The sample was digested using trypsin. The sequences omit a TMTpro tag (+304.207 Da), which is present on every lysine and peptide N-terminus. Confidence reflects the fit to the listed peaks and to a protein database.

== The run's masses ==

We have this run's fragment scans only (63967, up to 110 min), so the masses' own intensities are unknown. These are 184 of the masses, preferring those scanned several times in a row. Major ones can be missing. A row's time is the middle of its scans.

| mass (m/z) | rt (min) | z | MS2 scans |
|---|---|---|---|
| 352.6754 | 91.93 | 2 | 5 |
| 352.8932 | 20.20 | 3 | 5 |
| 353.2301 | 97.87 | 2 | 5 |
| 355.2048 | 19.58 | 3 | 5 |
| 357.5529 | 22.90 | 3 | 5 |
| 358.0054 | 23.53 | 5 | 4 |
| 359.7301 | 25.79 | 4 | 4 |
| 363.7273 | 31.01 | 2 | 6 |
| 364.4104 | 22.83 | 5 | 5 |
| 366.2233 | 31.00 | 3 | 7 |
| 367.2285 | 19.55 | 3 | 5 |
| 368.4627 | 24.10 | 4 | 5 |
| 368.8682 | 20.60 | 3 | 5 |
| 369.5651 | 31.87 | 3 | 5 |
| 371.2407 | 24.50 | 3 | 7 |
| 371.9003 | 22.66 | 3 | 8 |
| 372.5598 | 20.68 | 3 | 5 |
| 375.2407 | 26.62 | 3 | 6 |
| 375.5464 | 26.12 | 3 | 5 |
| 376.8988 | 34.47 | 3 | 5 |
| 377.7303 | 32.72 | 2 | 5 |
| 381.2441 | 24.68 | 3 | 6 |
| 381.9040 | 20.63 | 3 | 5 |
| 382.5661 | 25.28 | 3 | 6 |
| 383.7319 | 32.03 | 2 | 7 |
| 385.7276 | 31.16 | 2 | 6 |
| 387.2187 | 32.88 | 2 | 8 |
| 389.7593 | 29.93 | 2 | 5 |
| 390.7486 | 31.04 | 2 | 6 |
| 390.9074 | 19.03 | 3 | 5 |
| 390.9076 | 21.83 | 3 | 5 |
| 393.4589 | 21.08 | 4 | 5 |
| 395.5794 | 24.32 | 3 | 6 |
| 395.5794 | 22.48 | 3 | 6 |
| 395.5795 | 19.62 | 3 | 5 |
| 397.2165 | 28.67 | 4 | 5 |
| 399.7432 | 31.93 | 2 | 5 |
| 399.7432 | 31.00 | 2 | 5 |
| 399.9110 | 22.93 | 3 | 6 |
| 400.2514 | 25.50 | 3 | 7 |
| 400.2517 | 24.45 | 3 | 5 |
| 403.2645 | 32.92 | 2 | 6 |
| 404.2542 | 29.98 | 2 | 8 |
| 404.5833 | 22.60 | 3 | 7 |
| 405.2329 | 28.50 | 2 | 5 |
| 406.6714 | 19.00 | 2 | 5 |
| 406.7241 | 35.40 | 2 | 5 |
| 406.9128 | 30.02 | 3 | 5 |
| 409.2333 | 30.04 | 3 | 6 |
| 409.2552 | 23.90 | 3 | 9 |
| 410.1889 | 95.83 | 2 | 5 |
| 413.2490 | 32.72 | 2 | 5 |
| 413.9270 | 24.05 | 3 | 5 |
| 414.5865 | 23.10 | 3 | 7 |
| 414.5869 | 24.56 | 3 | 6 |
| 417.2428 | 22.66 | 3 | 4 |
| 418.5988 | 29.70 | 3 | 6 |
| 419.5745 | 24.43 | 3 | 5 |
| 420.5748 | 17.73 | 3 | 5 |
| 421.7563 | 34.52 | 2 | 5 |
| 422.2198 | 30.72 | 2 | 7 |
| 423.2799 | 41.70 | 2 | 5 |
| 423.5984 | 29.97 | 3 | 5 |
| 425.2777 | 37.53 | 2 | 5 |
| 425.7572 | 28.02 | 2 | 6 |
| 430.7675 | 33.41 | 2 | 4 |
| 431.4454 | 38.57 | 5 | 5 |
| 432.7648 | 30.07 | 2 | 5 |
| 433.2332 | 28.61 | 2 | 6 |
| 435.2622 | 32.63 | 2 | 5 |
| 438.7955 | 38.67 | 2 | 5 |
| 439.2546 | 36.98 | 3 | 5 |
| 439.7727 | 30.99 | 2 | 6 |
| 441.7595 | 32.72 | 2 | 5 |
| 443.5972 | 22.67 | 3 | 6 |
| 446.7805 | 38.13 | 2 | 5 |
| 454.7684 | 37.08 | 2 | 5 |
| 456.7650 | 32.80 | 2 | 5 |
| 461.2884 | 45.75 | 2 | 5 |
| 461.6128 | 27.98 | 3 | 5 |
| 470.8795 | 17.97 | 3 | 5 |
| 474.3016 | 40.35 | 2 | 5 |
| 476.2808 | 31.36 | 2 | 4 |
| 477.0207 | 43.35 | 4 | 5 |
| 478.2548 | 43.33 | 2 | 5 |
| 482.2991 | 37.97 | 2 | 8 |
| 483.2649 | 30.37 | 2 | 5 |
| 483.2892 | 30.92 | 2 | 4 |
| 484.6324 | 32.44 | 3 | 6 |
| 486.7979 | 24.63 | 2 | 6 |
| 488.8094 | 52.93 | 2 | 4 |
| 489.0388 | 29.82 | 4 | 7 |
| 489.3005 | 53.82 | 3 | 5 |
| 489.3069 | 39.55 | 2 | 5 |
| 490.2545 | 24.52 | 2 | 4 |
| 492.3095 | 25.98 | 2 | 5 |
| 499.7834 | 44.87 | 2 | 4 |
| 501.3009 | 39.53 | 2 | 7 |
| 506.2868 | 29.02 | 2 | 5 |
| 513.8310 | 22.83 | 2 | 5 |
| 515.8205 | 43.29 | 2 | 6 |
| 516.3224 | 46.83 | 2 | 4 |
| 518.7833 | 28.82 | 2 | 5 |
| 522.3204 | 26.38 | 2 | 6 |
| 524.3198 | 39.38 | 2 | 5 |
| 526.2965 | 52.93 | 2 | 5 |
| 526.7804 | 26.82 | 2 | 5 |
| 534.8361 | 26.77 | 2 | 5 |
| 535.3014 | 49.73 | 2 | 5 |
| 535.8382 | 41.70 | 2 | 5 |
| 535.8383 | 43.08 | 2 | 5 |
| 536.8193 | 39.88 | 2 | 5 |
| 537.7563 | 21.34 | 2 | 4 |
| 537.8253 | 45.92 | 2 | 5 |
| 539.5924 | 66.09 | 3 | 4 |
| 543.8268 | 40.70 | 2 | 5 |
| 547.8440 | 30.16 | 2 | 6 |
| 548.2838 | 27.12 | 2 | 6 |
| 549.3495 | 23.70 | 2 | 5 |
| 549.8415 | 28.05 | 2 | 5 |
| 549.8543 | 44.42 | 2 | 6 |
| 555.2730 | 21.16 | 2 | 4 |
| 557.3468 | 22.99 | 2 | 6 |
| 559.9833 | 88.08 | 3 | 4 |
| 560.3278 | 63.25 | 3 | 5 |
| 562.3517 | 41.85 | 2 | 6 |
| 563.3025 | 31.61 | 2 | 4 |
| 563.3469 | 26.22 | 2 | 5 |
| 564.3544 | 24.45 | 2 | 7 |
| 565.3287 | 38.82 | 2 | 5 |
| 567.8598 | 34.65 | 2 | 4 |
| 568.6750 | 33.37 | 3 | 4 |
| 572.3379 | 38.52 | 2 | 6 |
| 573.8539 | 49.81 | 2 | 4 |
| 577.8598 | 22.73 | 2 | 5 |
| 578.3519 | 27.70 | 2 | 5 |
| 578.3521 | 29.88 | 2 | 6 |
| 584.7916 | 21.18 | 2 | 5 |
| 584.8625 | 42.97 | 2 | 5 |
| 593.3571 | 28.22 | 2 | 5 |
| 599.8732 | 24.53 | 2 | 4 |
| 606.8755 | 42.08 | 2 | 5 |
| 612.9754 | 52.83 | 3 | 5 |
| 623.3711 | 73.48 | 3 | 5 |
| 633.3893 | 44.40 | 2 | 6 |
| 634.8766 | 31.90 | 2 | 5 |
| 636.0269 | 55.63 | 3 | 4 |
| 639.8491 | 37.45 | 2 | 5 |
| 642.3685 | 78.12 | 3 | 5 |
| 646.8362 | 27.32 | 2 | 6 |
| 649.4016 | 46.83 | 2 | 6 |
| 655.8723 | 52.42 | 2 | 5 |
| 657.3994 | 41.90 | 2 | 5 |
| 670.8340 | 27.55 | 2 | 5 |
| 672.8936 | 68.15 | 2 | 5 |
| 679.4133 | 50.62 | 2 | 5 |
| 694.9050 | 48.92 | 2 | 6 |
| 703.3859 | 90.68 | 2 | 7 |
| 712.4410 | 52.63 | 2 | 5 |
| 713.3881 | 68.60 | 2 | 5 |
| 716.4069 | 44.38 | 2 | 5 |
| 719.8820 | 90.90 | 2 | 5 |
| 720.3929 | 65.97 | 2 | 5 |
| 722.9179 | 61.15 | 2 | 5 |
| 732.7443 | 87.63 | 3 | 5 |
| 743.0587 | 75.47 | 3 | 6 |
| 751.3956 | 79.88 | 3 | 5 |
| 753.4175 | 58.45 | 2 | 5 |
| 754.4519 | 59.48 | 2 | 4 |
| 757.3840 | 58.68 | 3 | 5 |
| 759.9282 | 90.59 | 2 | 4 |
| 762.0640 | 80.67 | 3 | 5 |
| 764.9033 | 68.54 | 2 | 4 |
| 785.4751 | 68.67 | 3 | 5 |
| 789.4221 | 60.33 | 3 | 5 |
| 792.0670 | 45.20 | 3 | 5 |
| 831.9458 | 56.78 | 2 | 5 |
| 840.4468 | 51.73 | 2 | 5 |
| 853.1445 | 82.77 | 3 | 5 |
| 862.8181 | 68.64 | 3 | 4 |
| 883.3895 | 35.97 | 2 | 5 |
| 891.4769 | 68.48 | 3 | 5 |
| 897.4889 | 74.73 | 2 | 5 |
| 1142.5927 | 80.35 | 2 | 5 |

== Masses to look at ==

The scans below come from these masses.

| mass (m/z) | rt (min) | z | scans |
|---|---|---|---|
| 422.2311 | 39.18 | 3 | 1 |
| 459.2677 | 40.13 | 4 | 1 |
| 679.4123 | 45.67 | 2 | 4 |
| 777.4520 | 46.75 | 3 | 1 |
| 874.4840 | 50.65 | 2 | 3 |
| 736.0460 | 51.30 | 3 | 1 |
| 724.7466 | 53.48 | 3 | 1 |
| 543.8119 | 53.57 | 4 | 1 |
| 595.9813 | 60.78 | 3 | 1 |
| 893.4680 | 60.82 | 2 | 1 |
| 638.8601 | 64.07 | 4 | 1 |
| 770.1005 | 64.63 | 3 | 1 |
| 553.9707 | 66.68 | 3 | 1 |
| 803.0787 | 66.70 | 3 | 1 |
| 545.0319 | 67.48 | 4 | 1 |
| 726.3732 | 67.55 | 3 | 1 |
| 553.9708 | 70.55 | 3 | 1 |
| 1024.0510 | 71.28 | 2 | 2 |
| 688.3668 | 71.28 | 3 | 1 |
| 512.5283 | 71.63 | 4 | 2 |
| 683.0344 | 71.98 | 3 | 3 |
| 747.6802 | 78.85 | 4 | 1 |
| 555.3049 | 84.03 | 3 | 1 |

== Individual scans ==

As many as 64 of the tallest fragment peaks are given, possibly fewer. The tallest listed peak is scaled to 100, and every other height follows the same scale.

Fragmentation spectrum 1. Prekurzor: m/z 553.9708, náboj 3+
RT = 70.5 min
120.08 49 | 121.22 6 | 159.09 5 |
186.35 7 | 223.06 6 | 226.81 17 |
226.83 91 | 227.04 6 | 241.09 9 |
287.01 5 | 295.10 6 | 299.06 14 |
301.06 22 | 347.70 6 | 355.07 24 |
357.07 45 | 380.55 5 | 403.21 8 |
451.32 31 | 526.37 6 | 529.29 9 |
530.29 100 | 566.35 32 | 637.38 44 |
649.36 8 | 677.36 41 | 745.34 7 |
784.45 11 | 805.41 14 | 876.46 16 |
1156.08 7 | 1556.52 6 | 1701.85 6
Annotated peaks: 530.29 [b3], 120.08 [imm. F], 637.38 [y3], 677.36 [b4], 566.35 [y2], 451.32 [y1], 876.46 [b6], 805.41 [b5], 784.45 [y4], 649.36 [a4]
Likeliest peptide: D[-18.0106]AGFQAFADK
Match probability: 0.85
Runners-up: something unlisted (0.15)

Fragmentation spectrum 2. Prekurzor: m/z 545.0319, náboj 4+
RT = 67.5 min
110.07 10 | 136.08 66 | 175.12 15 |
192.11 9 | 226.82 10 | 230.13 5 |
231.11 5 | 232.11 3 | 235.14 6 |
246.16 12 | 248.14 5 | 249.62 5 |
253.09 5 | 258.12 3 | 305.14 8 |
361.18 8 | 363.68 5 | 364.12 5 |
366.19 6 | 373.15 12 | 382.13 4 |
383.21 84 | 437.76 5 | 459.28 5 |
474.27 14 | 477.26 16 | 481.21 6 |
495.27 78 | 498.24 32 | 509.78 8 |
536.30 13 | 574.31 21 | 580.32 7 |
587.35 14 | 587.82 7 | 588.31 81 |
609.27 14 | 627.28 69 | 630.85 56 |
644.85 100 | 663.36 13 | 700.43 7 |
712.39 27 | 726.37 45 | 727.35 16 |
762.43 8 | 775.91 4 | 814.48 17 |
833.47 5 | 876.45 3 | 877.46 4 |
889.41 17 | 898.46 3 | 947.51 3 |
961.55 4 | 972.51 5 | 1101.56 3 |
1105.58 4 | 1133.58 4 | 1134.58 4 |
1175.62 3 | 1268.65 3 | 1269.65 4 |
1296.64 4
Annotated peaks: 644.85 [b8^2], 383.21 [y3], 588.31 [b7^2], 495.27 [b6^2], 627.28 [y5], 136.08 [imm. Y], 726.37 [parent^3], 498.24 [y4], 889.41 [y7], 477.26 [b2], 175.12 [y1], 609.27 [y5-18], 246.16 [y2], 110.07 [imm. H], 192.11 [y3^2], 305.14 [y5-18^2], 366.19 [y3-17], 481.21 [y4-17], 437.76 [b5^2], 363.68 [y6^2], 253.09 [int(DH)], 972.51 [b6-17], 364.12 [int(EDH-18)], 249.62 [y4^2], 382.13 [int(EDH)], 775.91 [b10^2], 1175.62 [b7]
Likeliest peptide: GDQIRDWLYVEDHAR
Match probability: 0.99

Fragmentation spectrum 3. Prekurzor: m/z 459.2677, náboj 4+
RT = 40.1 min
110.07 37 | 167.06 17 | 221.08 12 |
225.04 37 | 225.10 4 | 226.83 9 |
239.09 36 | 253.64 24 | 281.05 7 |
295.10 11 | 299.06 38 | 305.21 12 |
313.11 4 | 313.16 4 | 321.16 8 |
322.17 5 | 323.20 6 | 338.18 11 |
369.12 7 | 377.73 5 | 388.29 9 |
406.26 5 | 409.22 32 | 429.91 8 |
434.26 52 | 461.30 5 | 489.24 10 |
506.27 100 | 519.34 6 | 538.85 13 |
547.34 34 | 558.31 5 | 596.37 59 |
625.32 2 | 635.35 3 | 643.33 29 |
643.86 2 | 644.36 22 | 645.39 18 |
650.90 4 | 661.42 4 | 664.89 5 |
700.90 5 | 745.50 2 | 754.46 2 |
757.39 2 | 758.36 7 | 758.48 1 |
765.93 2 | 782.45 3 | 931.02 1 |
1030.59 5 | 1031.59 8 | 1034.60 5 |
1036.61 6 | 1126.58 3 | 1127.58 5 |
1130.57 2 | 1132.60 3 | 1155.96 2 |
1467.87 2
Annotated peaks: 506.27 [y4], 596.37 [b5^2], 434.26 [b1], 110.07 [imm. H], 547.34 [b2], 409.22 [y3], 643.33 [y5], 253.64 [y4^2], 644.36 [y8^2], 645.39 [int(PKD)], 538.85 [b4^2], 305.21 [tag ion], 338.18 [y2], 489.24 [y4-17], 321.16 [y2-17], 429.91 [y8^3], 758.36 [y6], 519.34 [a2], 406.26 [a1], 664.89 [b6^2], 322.17 [y5^2], 700.90 [y9^2], 635.35 [y8-18^2], 782.45 [int(PKDH)], 758.48 [int(IPKD)]
Likeliest peptide: EIPKDHPAYR
Match probability: 0.99

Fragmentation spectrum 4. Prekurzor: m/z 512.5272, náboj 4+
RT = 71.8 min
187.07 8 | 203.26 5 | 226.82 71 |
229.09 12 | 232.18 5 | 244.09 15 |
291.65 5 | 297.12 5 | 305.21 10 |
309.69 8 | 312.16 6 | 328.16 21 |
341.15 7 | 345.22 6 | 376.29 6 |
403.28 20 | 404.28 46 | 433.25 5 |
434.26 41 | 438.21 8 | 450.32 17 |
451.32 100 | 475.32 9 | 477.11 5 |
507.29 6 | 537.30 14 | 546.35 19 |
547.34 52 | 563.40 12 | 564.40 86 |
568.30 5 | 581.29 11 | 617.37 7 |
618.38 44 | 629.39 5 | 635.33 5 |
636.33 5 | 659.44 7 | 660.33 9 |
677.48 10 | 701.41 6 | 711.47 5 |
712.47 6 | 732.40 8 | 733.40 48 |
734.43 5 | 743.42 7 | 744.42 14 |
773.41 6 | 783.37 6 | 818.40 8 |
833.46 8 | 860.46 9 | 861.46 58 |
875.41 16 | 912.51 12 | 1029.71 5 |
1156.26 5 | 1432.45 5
Annotated peaks: 404.28 [b1], 546.35 [b3], 875.41 [y8], 305.21 [tag ion], 475.32 [b2], 438.21 [y8^2], 818.40 [y7], 659.44 [b4], 376.29 [a1], 568.30 [y5]
Likeliest peptide: VAALEGDVLGSYQHGAR
Match probability: 0.90

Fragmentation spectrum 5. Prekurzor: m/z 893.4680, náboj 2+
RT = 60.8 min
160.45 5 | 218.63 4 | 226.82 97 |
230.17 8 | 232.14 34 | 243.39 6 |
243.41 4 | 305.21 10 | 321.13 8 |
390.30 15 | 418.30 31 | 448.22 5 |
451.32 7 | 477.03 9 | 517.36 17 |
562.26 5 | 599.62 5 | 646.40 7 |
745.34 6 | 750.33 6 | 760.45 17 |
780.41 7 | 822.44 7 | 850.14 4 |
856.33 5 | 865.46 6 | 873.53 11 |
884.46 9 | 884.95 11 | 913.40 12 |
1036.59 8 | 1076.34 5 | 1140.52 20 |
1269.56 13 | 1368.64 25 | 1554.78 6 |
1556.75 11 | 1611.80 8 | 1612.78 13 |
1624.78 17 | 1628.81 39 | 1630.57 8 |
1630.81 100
Annotated peaks: 232.14 [y2], 418.30 [b1], 1368.64 [y12], 1140.52 [y10], 760.45 [b4], 517.36 [b2], 390.30 [a1], 1269.56 [y11], 913.40 [y8], 873.53 [b5], 884.95 [parent-17^2], 305.21 [tag ion], 884.46 [parent-18^2], 1611.80 [b12], 1036.59 [b6], 646.40 [b3], 750.33 [y7], 1554.78 [b11], 562.26 [y5], 448.22 [y4]
Likeliest peptide: IVENIYTSNTDGR
Match probability: 0.99

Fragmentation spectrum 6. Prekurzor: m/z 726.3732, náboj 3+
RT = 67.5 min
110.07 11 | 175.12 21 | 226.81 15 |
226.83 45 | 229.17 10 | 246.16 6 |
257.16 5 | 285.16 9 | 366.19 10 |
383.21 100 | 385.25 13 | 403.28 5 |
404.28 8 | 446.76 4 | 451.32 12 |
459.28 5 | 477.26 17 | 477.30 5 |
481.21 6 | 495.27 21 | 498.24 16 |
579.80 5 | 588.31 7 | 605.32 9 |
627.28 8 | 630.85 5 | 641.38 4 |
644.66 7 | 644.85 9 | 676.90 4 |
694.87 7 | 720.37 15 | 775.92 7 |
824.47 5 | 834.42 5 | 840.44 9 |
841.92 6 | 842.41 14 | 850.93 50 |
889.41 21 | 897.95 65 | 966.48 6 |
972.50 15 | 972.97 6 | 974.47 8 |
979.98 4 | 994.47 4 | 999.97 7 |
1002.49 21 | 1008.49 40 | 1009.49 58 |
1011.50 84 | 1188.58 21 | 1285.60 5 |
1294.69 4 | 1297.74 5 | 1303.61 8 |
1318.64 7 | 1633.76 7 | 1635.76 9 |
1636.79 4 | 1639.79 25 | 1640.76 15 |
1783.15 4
Same neutral mass as scan 2, in a different charge state and at about the same time. Recurring here: that scan's b8^2, b10^2, y1, y2, y3, y4, y5 and y7.
Annotated peaks: 383.21 [y3], 897.95 [b12^2], 850.93 [y13^2], 1188.58 [y9], 1002.49 [y8], 495.27 [b6^2], 889.41 [y7], 175.12 [y1], 477.26 [b2], 498.24 [y4], 972.50 [b6-17], 720.37 [parent-18^3], 842.41 [y13-17^2], 110.07 [imm. H], 366.19 [y3-17], 605.32 [b3], 840.44 [b11^2], 644.85 [b8^2], 627.28 [y5], 1303.61 [y10], 588.31 [b7^2], 775.92 [b10^2], 841.92 [y13-18^2], 246.16 [y2], 481.21 [y4-17], 966.48 [b13^2], 1285.60 [y10-18], 579.80 [b7-17^2]
Likeliest peptide: GDQIRDWLYVEDHAR
Match probability: 0.99

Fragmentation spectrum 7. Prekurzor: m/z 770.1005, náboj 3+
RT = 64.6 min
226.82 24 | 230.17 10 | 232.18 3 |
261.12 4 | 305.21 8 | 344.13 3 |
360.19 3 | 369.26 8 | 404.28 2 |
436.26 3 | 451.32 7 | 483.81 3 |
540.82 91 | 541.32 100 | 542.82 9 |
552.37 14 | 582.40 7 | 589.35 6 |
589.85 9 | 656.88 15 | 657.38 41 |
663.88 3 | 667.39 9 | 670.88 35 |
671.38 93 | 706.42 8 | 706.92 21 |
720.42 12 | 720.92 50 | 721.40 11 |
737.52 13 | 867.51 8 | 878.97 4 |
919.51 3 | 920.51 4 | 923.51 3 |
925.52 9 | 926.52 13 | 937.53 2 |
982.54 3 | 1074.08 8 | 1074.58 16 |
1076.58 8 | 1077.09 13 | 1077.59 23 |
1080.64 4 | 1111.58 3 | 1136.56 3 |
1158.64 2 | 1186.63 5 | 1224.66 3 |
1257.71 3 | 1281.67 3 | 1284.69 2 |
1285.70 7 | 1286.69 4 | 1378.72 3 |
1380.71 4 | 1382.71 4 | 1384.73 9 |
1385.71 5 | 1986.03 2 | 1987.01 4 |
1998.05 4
Annotated peaks: 552.37 [y2], 721.40 [b7^2], 667.39 [y3], 542.82 [b4^2], 867.51 [y5], 305.21 [tag ion], 451.32 [y1], 878.97 [b10^2], 982.54 [y6], 1224.66 [y8], 663.88 [b6^2], 436.26 [b1], 1111.58 [y7]
Likeliest peptide: MTKDLEDSIDTK
Match probability: 0.90

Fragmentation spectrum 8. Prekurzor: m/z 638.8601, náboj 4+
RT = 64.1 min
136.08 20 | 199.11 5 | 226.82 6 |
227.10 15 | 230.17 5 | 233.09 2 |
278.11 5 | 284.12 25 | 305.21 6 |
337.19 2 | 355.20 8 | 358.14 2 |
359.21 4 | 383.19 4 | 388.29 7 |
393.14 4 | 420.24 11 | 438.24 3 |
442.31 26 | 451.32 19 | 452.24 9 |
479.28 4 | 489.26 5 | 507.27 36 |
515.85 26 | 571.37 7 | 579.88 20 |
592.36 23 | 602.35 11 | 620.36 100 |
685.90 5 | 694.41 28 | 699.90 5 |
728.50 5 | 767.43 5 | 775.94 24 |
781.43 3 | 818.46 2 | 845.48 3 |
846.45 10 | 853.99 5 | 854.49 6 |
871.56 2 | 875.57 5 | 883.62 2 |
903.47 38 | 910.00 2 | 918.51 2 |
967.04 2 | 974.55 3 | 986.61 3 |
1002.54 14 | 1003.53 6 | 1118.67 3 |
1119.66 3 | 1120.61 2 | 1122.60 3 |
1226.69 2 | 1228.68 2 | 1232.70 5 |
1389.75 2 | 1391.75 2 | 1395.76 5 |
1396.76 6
Annotated peaks: 620.36 [b3], 903.47 [b6], 507.27 [b2], 694.41 [y6^2], 515.85 [y3^2], 442.31 [y2^2], 284.12 [int(PEG)], 775.94 [y7^2], 592.36 [a3], 136.08 [imm. Y], 579.88 [y4^2], 451.32 [y1], 227.10 [int(PE)], 1002.54 [b7], 420.24 [b1], 602.35 [b3-18], 846.45 [b5], 571.37 [y4-17^2], 305.21 [tag ion], 854.49 [y9^2+i], 199.11 [int(PE-28)], 685.90 [y6-17^2], 853.99 [y9^2], 767.43 [y7-17^2], 489.26 [b2-18], 278.11 [int(YN)], 393.14 [int(YND)], 479.28 [a2], 383.19 [int(PEGV)], 974.55 [a7], 845.48 [y9-17^2], 918.51 [y10^2], 910.00 [y10-17^2], 818.46 [a5], 358.14 [int(NDQ)], 967.04 [y11^2], 883.62 [y2]
Likeliest peptide: DSLPEGVYNDQFKK
Match probability: 0.99

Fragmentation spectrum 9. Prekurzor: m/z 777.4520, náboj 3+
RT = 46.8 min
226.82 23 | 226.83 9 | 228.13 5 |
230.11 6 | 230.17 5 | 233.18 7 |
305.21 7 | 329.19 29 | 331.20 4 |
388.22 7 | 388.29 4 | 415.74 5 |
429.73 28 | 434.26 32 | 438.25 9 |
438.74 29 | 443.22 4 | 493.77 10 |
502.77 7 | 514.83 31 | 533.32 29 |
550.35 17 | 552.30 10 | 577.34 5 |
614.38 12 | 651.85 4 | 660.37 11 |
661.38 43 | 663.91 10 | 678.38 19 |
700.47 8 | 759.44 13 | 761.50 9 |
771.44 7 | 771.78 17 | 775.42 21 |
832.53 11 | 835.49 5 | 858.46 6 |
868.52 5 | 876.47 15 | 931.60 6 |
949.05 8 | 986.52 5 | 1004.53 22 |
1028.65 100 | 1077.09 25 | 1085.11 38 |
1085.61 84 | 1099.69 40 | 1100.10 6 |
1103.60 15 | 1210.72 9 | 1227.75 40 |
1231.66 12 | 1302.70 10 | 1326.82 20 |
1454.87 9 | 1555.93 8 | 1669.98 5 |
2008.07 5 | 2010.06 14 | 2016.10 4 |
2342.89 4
Annotated peaks: 1028.65 [y7], 661.38 [b3], 1227.75 [y9], 1099.69 [y8], 434.26 [b1], 514.83 [y7^2], 533.32 [b2], 329.19 [y3], 1004.53 [b6], 775.42 [b4], 1326.82 [y10], 550.35 [y8^2], 771.78 [parent-17^3], 1103.60 [b7], 876.47 [b5], 614.38 [y9^2], 1231.66 [b8], 832.53 [y5], 663.91 [y10^2], 1302.70 [b9], 1210.72 [y9-17], 1454.87 [y11], 761.50 [y4], 949.05 [y15^2], 1555.93 [y12], 700.47 [int(PVAK)], 305.21 [tag ion], 771.44 [parent-18^3], 230.11 [int(TQ)], 858.46 [b5-18], 931.60 [y6], 986.52 [b6-18], 1669.98 [y13], 228.13 [int(VQ)], 835.49 [y13^2], 443.22 [int(VQNT)]
Likeliest peptide: EVQNTQVQAPVAKPGR
Match probability: 0.99

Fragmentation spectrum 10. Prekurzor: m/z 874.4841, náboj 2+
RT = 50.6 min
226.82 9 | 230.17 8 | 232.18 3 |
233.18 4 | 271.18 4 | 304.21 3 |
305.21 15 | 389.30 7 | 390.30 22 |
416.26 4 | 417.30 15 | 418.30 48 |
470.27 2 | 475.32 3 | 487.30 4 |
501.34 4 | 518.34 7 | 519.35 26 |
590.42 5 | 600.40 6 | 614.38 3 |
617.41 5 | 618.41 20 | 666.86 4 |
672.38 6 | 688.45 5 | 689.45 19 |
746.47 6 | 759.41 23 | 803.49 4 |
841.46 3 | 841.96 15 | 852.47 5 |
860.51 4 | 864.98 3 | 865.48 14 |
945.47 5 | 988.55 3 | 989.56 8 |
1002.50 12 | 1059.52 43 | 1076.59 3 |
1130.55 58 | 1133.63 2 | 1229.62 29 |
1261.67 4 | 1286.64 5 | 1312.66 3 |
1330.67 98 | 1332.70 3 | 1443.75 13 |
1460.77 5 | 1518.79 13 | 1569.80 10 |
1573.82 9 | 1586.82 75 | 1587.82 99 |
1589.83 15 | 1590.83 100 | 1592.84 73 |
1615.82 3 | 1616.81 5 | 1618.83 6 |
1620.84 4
Annotated peaks: 1330.67 [y15], 1130.55 [y13], 418.30 [b1], 1059.52 [y12], 1229.62 [y14], 519.35 [b2], 759.41 [y8], 390.30 [a1], 618.41 [b3], 689.45 [b4], 305.21 [tag ion], 865.48 [parent-18^2], 1002.50 [y11], 989.56 [b8], 600.40 [b3-18], 746.47 [b5], 672.38 [y7], 945.47 [y10], 590.42 [a3], 1460.77 [b14], 487.30 [y5], 416.26 [y4], 803.49 [b6], 1261.67 [b11], 271.18 [y2-17], 501.34 [b2-18], 860.51 [b7], 1076.59 [b9], 1312.66 [y15-18], 1332.70 [b12], 470.27 [y5-17]
Likeliest peptide: ITVAGGGESGQAGAIR
Match probability: 0.99

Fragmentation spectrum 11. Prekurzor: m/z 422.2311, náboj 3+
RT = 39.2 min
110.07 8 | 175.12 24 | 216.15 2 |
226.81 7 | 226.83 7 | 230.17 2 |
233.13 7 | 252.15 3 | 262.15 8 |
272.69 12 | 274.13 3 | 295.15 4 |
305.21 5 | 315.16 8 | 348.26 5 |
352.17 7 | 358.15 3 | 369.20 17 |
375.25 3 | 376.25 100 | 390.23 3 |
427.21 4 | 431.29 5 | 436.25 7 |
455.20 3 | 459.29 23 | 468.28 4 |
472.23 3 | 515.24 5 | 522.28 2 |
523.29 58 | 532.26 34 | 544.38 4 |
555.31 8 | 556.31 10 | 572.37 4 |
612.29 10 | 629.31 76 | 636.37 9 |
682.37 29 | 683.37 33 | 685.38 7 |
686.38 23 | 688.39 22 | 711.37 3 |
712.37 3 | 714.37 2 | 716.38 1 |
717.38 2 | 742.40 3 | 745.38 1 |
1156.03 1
Annotated peaks: 376.25 [b1], 629.31 [y5], 523.29 [b2], 532.26 [y4], 175.12 [y1], 459.29 [b2-64], 369.20 [y3], 612.29 [y5-17], 636.37 [b3], 110.07 [imm. H], 315.16 [y5^2], 352.17 [y3-17], 305.21 [tag ion], 348.26 [a1], 515.24 [y4-17], 295.15 [y2-17], 572.37 [b3-64], 455.20 [int(PYGH)], 742.40 [y6], 358.15 [int(YGH)]
Likeliest peptide: AM[+15.9949]IPYGHR
Match probability: 0.99

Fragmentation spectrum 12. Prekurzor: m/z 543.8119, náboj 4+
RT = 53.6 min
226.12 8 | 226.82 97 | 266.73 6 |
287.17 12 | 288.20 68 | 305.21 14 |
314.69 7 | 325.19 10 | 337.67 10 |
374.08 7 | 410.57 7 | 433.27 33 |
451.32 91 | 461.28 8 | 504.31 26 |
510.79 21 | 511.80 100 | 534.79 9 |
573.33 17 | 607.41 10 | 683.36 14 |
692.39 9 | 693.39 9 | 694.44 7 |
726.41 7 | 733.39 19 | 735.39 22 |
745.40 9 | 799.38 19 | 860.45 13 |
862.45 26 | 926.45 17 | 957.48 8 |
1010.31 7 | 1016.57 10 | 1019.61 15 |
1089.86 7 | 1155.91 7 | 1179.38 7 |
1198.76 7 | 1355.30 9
Annotated peaks: 451.32 [y1], 433.27 [b1], 504.31 [b2], 573.33 [b3-18], 1019.61 [y7], 683.36 [b10^2], 305.21 [tag ion], 325.19 [int(PQV)], 607.41 [y3], 1016.57 [b7], 692.39 [b4], 694.44 [y4]
Likeliest peptide: QASTPQVHPDLSGVK
Match probability: 0.99

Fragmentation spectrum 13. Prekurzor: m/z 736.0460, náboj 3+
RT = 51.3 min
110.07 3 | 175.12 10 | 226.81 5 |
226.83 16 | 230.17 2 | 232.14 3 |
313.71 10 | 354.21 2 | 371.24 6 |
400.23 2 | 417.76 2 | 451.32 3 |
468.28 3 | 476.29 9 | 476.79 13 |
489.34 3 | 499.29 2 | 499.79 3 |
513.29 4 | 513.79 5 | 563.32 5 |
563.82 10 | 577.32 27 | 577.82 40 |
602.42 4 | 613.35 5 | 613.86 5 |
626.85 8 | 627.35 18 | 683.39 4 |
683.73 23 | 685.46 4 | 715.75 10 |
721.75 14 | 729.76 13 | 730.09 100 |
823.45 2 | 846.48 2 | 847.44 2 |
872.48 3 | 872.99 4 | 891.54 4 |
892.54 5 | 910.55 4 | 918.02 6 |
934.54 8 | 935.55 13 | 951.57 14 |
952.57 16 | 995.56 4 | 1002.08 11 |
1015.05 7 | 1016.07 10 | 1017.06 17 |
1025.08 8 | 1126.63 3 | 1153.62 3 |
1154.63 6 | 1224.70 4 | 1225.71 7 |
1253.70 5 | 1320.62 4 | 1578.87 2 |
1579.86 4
Annotated peaks: 175.12 [y1], 513.79 [b7-18^2], 1320.62 [y12], 602.42 [b3], 685.46 [b4-64], 110.07 [imm. H], 489.34 [b2], 847.44 [y7], 400.23 [y3]
Likeliest peptide: ALLM[+15.9949]HGTEGEVYANPQR
Match probability: 0.90

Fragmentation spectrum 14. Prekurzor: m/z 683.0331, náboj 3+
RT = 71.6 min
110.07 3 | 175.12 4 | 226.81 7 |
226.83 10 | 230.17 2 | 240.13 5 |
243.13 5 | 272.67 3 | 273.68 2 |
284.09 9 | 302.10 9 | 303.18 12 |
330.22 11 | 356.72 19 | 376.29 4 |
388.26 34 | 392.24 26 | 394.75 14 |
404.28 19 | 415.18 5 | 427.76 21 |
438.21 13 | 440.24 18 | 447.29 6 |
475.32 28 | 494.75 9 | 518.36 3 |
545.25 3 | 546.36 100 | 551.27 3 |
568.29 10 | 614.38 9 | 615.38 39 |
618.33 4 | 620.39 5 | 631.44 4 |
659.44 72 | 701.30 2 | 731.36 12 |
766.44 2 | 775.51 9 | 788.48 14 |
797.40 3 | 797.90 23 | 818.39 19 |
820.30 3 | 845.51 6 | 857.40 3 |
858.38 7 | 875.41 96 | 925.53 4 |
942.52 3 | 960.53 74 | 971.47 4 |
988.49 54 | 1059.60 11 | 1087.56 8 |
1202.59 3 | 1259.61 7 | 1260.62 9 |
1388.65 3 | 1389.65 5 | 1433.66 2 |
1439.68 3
Same neutral mass as scan 4, in a different charge state and at about the same time. The peaks in common include scan 4's b1, b2, b3, b4, y5, y7, y8 and y8^2.
Annotated peaks: 546.36 [b3], 875.41 [y8], 960.53 [b7], 659.44 [b4], 988.49 [y9], 475.32 [b2], 404.28 [b1], 818.39 [y7], 440.24 [y4], 788.48 [b5], 438.21 [y8^2], 731.36 [y6], 303.18 [y3], 1059.60 [b8], 568.29 [y5], 302.10 [int(EGD)], 1260.62 [y12+i], 494.75 [y9^2], 284.09 [int(EGD-18)], 1087.56 [y10], 1259.61 [y12], 858.38 [y8-17], 845.51 [b6], 415.18 [int(LEGD)], 243.13 [int(LE)], 1389.65 [y13+i], 971.47 [y9-17], 631.44 [a4], 376.29 [a1], 175.12 [y1], 857.40 [y8-18], 1388.65 [y13], 551.27 [y5-17], 110.07 [imm. H], 1202.59 [y11], 518.36 [a3], 942.52 [b7-18]
Likeliest peptide: VAALEGDVLGSYQHGAR
Match probability: 0.99

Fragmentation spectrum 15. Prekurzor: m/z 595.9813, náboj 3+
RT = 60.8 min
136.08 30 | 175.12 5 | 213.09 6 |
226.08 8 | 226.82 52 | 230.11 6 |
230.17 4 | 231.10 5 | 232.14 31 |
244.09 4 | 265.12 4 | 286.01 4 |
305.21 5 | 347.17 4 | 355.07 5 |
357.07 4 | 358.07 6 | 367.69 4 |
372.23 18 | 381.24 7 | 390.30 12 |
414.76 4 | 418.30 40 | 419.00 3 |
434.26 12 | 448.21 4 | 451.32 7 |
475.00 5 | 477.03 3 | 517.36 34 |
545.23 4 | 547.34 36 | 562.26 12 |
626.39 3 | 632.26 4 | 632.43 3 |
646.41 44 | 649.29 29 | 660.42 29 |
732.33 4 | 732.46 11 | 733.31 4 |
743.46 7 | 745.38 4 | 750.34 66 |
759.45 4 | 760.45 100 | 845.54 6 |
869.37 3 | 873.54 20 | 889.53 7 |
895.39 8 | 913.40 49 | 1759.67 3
Same neutral mass as scan 5, at another charge and at about the same time. Recurring here: scan 5's b3, b4, b5, y2, y4, y5, y7 and y8.
Annotated peaks: 760.45 [b4], 750.34 [y7], 913.40 [y8], 646.41 [b3], 418.30 [b1], 517.36 [b2], 232.14 [y2], 136.08 [imm. Y], 649.29 [y6], 873.54 [b5], 390.30 [a1], 562.26 [y5], 732.46 [a4], 226.08 [int(EN-18)], 895.39 [y8-18], 845.54 [a5], 175.12 [y1], 305.21 [tag ion], 732.33 [y7-18], 733.31 [y7-17], 265.12 [int(YT)], 632.26 [y6-17], 545.23 [y5-17], 448.21 [y4], 347.17 [y3], 244.09 [int(EN)]
Likeliest peptide: IVENIYTSNTDGR
Match probability: 0.99

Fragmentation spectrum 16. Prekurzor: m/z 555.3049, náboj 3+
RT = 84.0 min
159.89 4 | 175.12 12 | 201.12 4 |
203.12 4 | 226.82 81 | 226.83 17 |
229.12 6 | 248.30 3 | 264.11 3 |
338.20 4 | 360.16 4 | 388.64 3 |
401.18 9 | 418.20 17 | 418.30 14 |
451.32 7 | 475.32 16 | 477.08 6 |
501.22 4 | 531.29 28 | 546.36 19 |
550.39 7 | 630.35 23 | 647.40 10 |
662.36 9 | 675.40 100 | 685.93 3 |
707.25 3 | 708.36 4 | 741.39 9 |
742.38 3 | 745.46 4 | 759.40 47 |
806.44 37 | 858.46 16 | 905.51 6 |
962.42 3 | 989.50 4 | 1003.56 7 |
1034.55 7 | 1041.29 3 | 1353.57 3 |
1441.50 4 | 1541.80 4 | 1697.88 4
Annotated peaks: 675.40 [b4], 759.40 [y6], 806.44 [b5], 531.29 [y4], 630.35 [y5], 546.36 [b3], 418.20 [y3], 858.46 [y7], 475.32 [b2], 418.30 [b1], 175.12 [y1], 647.40 [a4], 401.18 [y3-17], 741.39 [y6-18], 1034.55 [b7], 905.51 [b6], 229.12 [int(VE)], 201.12 [int(VE-28)], 989.50 [y8], 360.16 [int(EMV)], 742.38 [y6-17]
Likeliest peptide: LGAEMVEVLQDR
Match probability: 0.99

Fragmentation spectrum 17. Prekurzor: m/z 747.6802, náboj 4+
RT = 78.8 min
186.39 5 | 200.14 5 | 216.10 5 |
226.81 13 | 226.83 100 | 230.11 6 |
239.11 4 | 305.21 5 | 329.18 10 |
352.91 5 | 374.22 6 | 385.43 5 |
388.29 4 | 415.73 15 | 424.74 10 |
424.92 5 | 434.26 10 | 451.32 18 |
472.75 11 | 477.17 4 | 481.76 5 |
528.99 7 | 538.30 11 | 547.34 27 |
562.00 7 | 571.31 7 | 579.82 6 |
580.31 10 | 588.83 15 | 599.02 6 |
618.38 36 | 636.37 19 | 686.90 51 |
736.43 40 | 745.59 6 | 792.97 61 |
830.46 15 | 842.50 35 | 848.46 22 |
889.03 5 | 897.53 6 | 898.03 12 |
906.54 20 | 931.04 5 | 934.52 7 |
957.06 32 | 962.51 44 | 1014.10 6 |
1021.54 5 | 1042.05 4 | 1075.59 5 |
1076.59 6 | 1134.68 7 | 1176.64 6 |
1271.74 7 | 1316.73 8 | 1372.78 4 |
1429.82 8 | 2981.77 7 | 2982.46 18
Annotated peaks: 226.83 [y3^3], 792.97 [y11^2], 686.90 [y9^2], 962.51 [b6], 736.43 [y10^2], 618.38 [b3], 842.50 [y12^2], 957.06 [y14^2], 547.34 [b2], 848.46 [b5], 906.54 [y13^2], 636.37 [y8^2], 451.32 [y1], 830.46 [b5-18], 898.03 [y13-17^2], 329.18 [int(TNI)], 434.26 [b1], 1271.74 [y8], 562.00 [y12^3], 528.99 [y11^3], 934.52 [a6], 1134.68 [y7], 230.11 [int(TQ)], 1176.64 [b8], 1076.59 [b7+i], 897.53 [y13-18^2], 216.10 [int(TN)], 1075.59 [b7], 305.21 [tag ion], 1372.78 [y9], 239.11 [int(TH)]
Likeliest peptide: ELAETNITQVIVTHEVEVARK
Match probability: 0.99

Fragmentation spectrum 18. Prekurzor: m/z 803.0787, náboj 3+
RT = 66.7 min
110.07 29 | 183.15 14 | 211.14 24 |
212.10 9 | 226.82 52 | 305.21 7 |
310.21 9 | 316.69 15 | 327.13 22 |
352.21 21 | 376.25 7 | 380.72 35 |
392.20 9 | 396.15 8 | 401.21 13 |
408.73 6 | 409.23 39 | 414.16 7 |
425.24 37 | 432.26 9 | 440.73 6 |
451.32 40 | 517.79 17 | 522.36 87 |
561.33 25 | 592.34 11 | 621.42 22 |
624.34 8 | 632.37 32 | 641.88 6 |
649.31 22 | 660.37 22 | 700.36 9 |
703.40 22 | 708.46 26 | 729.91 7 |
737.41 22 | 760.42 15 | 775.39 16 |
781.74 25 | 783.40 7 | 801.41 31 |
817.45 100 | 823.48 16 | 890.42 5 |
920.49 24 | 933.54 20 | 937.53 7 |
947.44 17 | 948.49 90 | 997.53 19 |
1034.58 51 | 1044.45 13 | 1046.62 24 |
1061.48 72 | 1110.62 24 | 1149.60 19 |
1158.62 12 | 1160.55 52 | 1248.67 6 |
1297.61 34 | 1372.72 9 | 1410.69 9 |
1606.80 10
Annotated peaks: 1061.48 [y10], 1160.55 [y11], 1297.61 [y12], 801.41 [b4], 110.07 [imm. H], 781.74 [parent-64^3], 1110.62 [b7], 1046.62 [b7-64], 649.31 [y12^2], 737.41 [b4-64], 660.37 [y6], 933.54 [b6-64], 997.53 [b6], 947.44 [y9], 775.39 [y7], 1044.45 [y10-17], 1606.80 [y15], 432.26 [y4], 310.21 [int(PVL)], 1410.69 [y13], 700.36 [b3], 624.34 [b8^2], 305.21 [tag ion], 783.40 [b4-18], 890.42 [y8]
Likeliest peptide: M[+15.9949]TFTPVLHVNGDDVESAVR
Match probability: 0.99

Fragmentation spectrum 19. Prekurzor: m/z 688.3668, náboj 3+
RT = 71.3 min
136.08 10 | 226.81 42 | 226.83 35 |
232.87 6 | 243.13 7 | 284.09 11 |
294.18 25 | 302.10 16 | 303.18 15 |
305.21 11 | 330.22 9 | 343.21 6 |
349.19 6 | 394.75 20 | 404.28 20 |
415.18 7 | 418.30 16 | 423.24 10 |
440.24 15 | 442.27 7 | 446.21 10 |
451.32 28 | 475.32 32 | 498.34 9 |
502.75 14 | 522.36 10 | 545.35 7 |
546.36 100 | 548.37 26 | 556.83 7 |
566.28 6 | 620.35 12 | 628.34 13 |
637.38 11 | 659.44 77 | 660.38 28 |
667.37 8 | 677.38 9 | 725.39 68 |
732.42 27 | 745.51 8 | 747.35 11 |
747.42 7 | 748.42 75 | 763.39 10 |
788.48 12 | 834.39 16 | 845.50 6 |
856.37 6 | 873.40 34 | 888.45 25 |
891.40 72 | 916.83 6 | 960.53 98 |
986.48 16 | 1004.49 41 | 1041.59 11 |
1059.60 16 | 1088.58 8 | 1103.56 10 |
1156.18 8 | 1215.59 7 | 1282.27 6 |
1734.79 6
Annotated peaks: 546.36 [b3], 960.53 [b7], 659.44 [b4], 891.40 [y8], 1004.49 [y9], 873.40 [y8-18], 475.32 [b2], 404.28 [b1], 986.48 [y9-18], 834.39 [y7], 1059.60 [b8], 302.10 [int(EGD)], 303.18 [y3], 502.75 [y9^2], 788.48 [b5], 305.21 [tag ion], 1041.59 [b8-18], 284.09 [int(EGD-18)], 747.35 [y6], 136.08 [imm. Y], 1103.56 [y10], 446.21 [y8^2], 243.13 [int(LE)], 415.18 [int(LEGD)], 845.50 [b6]
Likeliest peptide: VAALEGDVLGSYQH[+15.9949]GAR
Match probability: 0.25
Runners-up: something unlisted (0.75)

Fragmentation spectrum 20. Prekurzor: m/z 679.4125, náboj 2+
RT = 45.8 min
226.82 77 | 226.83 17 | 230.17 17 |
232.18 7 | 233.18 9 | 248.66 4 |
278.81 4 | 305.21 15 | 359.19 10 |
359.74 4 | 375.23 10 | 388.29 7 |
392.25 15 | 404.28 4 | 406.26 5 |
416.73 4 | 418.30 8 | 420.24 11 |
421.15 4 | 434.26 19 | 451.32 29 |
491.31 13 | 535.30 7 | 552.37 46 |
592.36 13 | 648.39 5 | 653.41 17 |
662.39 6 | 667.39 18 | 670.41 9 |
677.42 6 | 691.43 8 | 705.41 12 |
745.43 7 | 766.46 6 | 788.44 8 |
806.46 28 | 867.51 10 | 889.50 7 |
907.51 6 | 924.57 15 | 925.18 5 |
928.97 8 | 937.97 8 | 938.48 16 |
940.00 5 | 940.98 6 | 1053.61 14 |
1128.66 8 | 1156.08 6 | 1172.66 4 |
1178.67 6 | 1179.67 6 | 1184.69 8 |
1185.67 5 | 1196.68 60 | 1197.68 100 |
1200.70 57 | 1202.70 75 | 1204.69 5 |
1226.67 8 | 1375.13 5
Annotated peaks: 552.37 [y2], 451.32 [y1], 806.46 [b5], 434.26 [y5^2], 667.39 [y3], 305.21 [tag ion], 392.25 [b1], 592.36 [b3], 491.31 [b2], 867.51 [y5], 670.41 [parent-18^2], 691.43 [b4], 788.44 [b5-18], 889.50 [b6-18], 766.46 [y4], 907.51 [b6]
Likeliest peptide: SVTVDTK
Match probability: 0.99

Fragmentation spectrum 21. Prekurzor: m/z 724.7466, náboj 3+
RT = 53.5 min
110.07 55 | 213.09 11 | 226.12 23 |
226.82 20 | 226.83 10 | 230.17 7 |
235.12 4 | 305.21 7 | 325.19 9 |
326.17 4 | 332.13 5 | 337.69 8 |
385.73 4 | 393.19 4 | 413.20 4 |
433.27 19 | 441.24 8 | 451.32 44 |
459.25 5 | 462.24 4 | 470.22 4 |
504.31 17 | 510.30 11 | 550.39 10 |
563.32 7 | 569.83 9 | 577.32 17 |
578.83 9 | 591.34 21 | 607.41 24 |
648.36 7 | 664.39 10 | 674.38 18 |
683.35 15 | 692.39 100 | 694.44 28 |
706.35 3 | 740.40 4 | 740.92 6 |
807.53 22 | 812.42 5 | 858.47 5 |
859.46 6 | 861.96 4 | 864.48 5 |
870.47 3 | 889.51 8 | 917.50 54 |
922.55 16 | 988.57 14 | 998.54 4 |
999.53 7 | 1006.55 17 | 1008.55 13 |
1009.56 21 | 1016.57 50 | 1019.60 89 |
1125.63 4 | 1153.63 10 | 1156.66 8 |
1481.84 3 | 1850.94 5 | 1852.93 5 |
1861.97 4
Same neutral mass as scan 12, in a different charge state and at about the same time. Shared peaks include scan 12's b2, b4, b7, b10^2, y1, y3, y4 and y7.
Annotated peaks: 692.39 [b4], 1019.60 [y7], 110.07 [imm. H], 917.50 [b6], 1016.57 [b7], 451.32 [y1], 694.44 [y4], 607.41 [y3], 226.12 [int(PQ)], 807.53 [y5], 591.34 [b3], 433.27 [b1], 674.38 [b4-18], 504.31 [b2], 577.32 [b8^2], 922.55 [y6], 683.35 [b10^2], 988.57 [a7], 213.09 [int(PD)], 510.30 [y7^2], 550.39 [y2], 1153.63 [b8], 664.39 [a4], 578.83 [y8^2], 569.83 [y8-18^2], 325.19 [int(PQV)], 889.51 [a6], 1156.66 [y8], 999.53 [b7-17], 305.21 [tag ion], 740.92 [y11^2], 235.12 [int(HP)], 462.24 [int(PQVH)], 470.22 [int(PDLSG)], 1125.63 [a8], 326.17 [int(PDL)], 413.20 [int(PDLS)]
Likeliest peptide: QASTPQVHPDLSGVK
Match probability: 0.99

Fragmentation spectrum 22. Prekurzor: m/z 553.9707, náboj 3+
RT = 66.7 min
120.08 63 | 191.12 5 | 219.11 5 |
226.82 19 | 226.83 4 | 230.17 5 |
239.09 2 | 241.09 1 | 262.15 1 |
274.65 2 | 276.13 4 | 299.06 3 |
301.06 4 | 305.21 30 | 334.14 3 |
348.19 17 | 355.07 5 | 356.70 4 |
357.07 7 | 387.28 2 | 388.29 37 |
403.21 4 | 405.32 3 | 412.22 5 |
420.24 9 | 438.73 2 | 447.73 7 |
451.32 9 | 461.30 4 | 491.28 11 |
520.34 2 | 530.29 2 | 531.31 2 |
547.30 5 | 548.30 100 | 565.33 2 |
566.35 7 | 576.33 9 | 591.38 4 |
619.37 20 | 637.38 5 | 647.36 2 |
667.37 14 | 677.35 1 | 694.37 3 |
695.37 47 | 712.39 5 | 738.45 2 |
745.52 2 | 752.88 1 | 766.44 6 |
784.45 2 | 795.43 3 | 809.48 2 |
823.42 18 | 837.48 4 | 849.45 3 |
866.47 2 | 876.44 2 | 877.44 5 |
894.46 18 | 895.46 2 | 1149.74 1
Annotated peaks: no ion series assigned
Likeliest peptide: no confident match

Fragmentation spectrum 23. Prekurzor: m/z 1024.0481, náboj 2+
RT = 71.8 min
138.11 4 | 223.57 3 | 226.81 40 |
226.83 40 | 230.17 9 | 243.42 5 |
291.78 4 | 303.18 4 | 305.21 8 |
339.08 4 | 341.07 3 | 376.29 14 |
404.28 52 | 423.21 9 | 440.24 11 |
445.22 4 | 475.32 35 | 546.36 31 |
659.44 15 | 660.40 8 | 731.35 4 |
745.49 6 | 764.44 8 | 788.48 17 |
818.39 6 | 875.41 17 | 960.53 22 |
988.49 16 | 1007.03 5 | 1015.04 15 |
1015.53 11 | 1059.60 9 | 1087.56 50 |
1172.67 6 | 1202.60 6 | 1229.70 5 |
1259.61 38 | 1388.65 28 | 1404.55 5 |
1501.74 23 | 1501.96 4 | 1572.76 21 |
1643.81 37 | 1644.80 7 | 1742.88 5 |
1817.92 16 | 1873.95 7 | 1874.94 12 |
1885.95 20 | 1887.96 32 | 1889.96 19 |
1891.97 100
The same neutral mass as scan 4, in a different charge state and at about the same time. Recurring here: that scan's b1, b2, b3, b4, y7 and y8.
Annotated peaks: 404.28 [b1], 1087.56 [y10], 1259.61 [y12], 1643.81 [y16], 475.32 [b2], 546.36 [b3], 1388.65 [y13], 1501.74 [y14], 960.53 [b7], 1572.76 [y15], 788.48 [b5], 875.41 [y8], 988.49 [y9], 1015.04 [parent-18^2], 659.44 [b4], 376.29 [a1], 440.24 [y4], 1015.53 [parent-17^2], 1059.60 [b8], 423.21 [y4-17], 305.21 [tag ion], 818.39 [y7], 1202.60 [y11], 1229.70 [b10], 731.35 [y6], 303.18 [y3]
Likeliest peptide: VAALEGDVLGSYQHGAR
Match probability: 0.99

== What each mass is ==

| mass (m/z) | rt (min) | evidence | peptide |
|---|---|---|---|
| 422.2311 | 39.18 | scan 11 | AM[+15.9949]IPYGHR |
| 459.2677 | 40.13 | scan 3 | EIPKDHPAYR |
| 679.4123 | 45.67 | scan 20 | SVTVDTK |
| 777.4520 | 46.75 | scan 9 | EVQNTQVQAPVAKPGR |
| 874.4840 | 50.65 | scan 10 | ITVAGGGESGQAGAIR |
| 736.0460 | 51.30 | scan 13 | ALLM[+15.9949]HGTEGEVYANPQR |
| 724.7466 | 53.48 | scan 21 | QASTPQVHPDLSGVK |
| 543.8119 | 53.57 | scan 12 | QASTPQVHPDLSGVK |
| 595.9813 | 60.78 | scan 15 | IVENIYTSNTDGR |
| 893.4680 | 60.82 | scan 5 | IVENIYTSNTDGR |
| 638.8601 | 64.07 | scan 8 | DSLPEGVYNDQFKK |
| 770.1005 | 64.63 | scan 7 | MTKDLEDSIDTK |
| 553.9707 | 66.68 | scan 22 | unassigned |
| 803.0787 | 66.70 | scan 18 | M[+15.9949]TFTPVLHVNGDDVESAVR |
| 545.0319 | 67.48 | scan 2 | GDQIRDWLYVEDHAR |
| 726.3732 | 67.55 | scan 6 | GDQIRDWLYVEDHAR |
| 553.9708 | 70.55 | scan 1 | D[-18.0106]AGFQAFADK |
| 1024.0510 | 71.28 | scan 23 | VAALEGDVLGSYQHGAR |
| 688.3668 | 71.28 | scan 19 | VAALEGDVLGSYQH[+15.9949]GAR (only a guess) |
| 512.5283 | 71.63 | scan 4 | VAALEGDVLGSYQHGAR |
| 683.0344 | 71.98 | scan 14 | VAALEGDVLGSYQHGAR |
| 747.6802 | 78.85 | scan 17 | ELAETNITQVIVTHEVEVARK |
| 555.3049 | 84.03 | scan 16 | LGAEMVEVLQDR |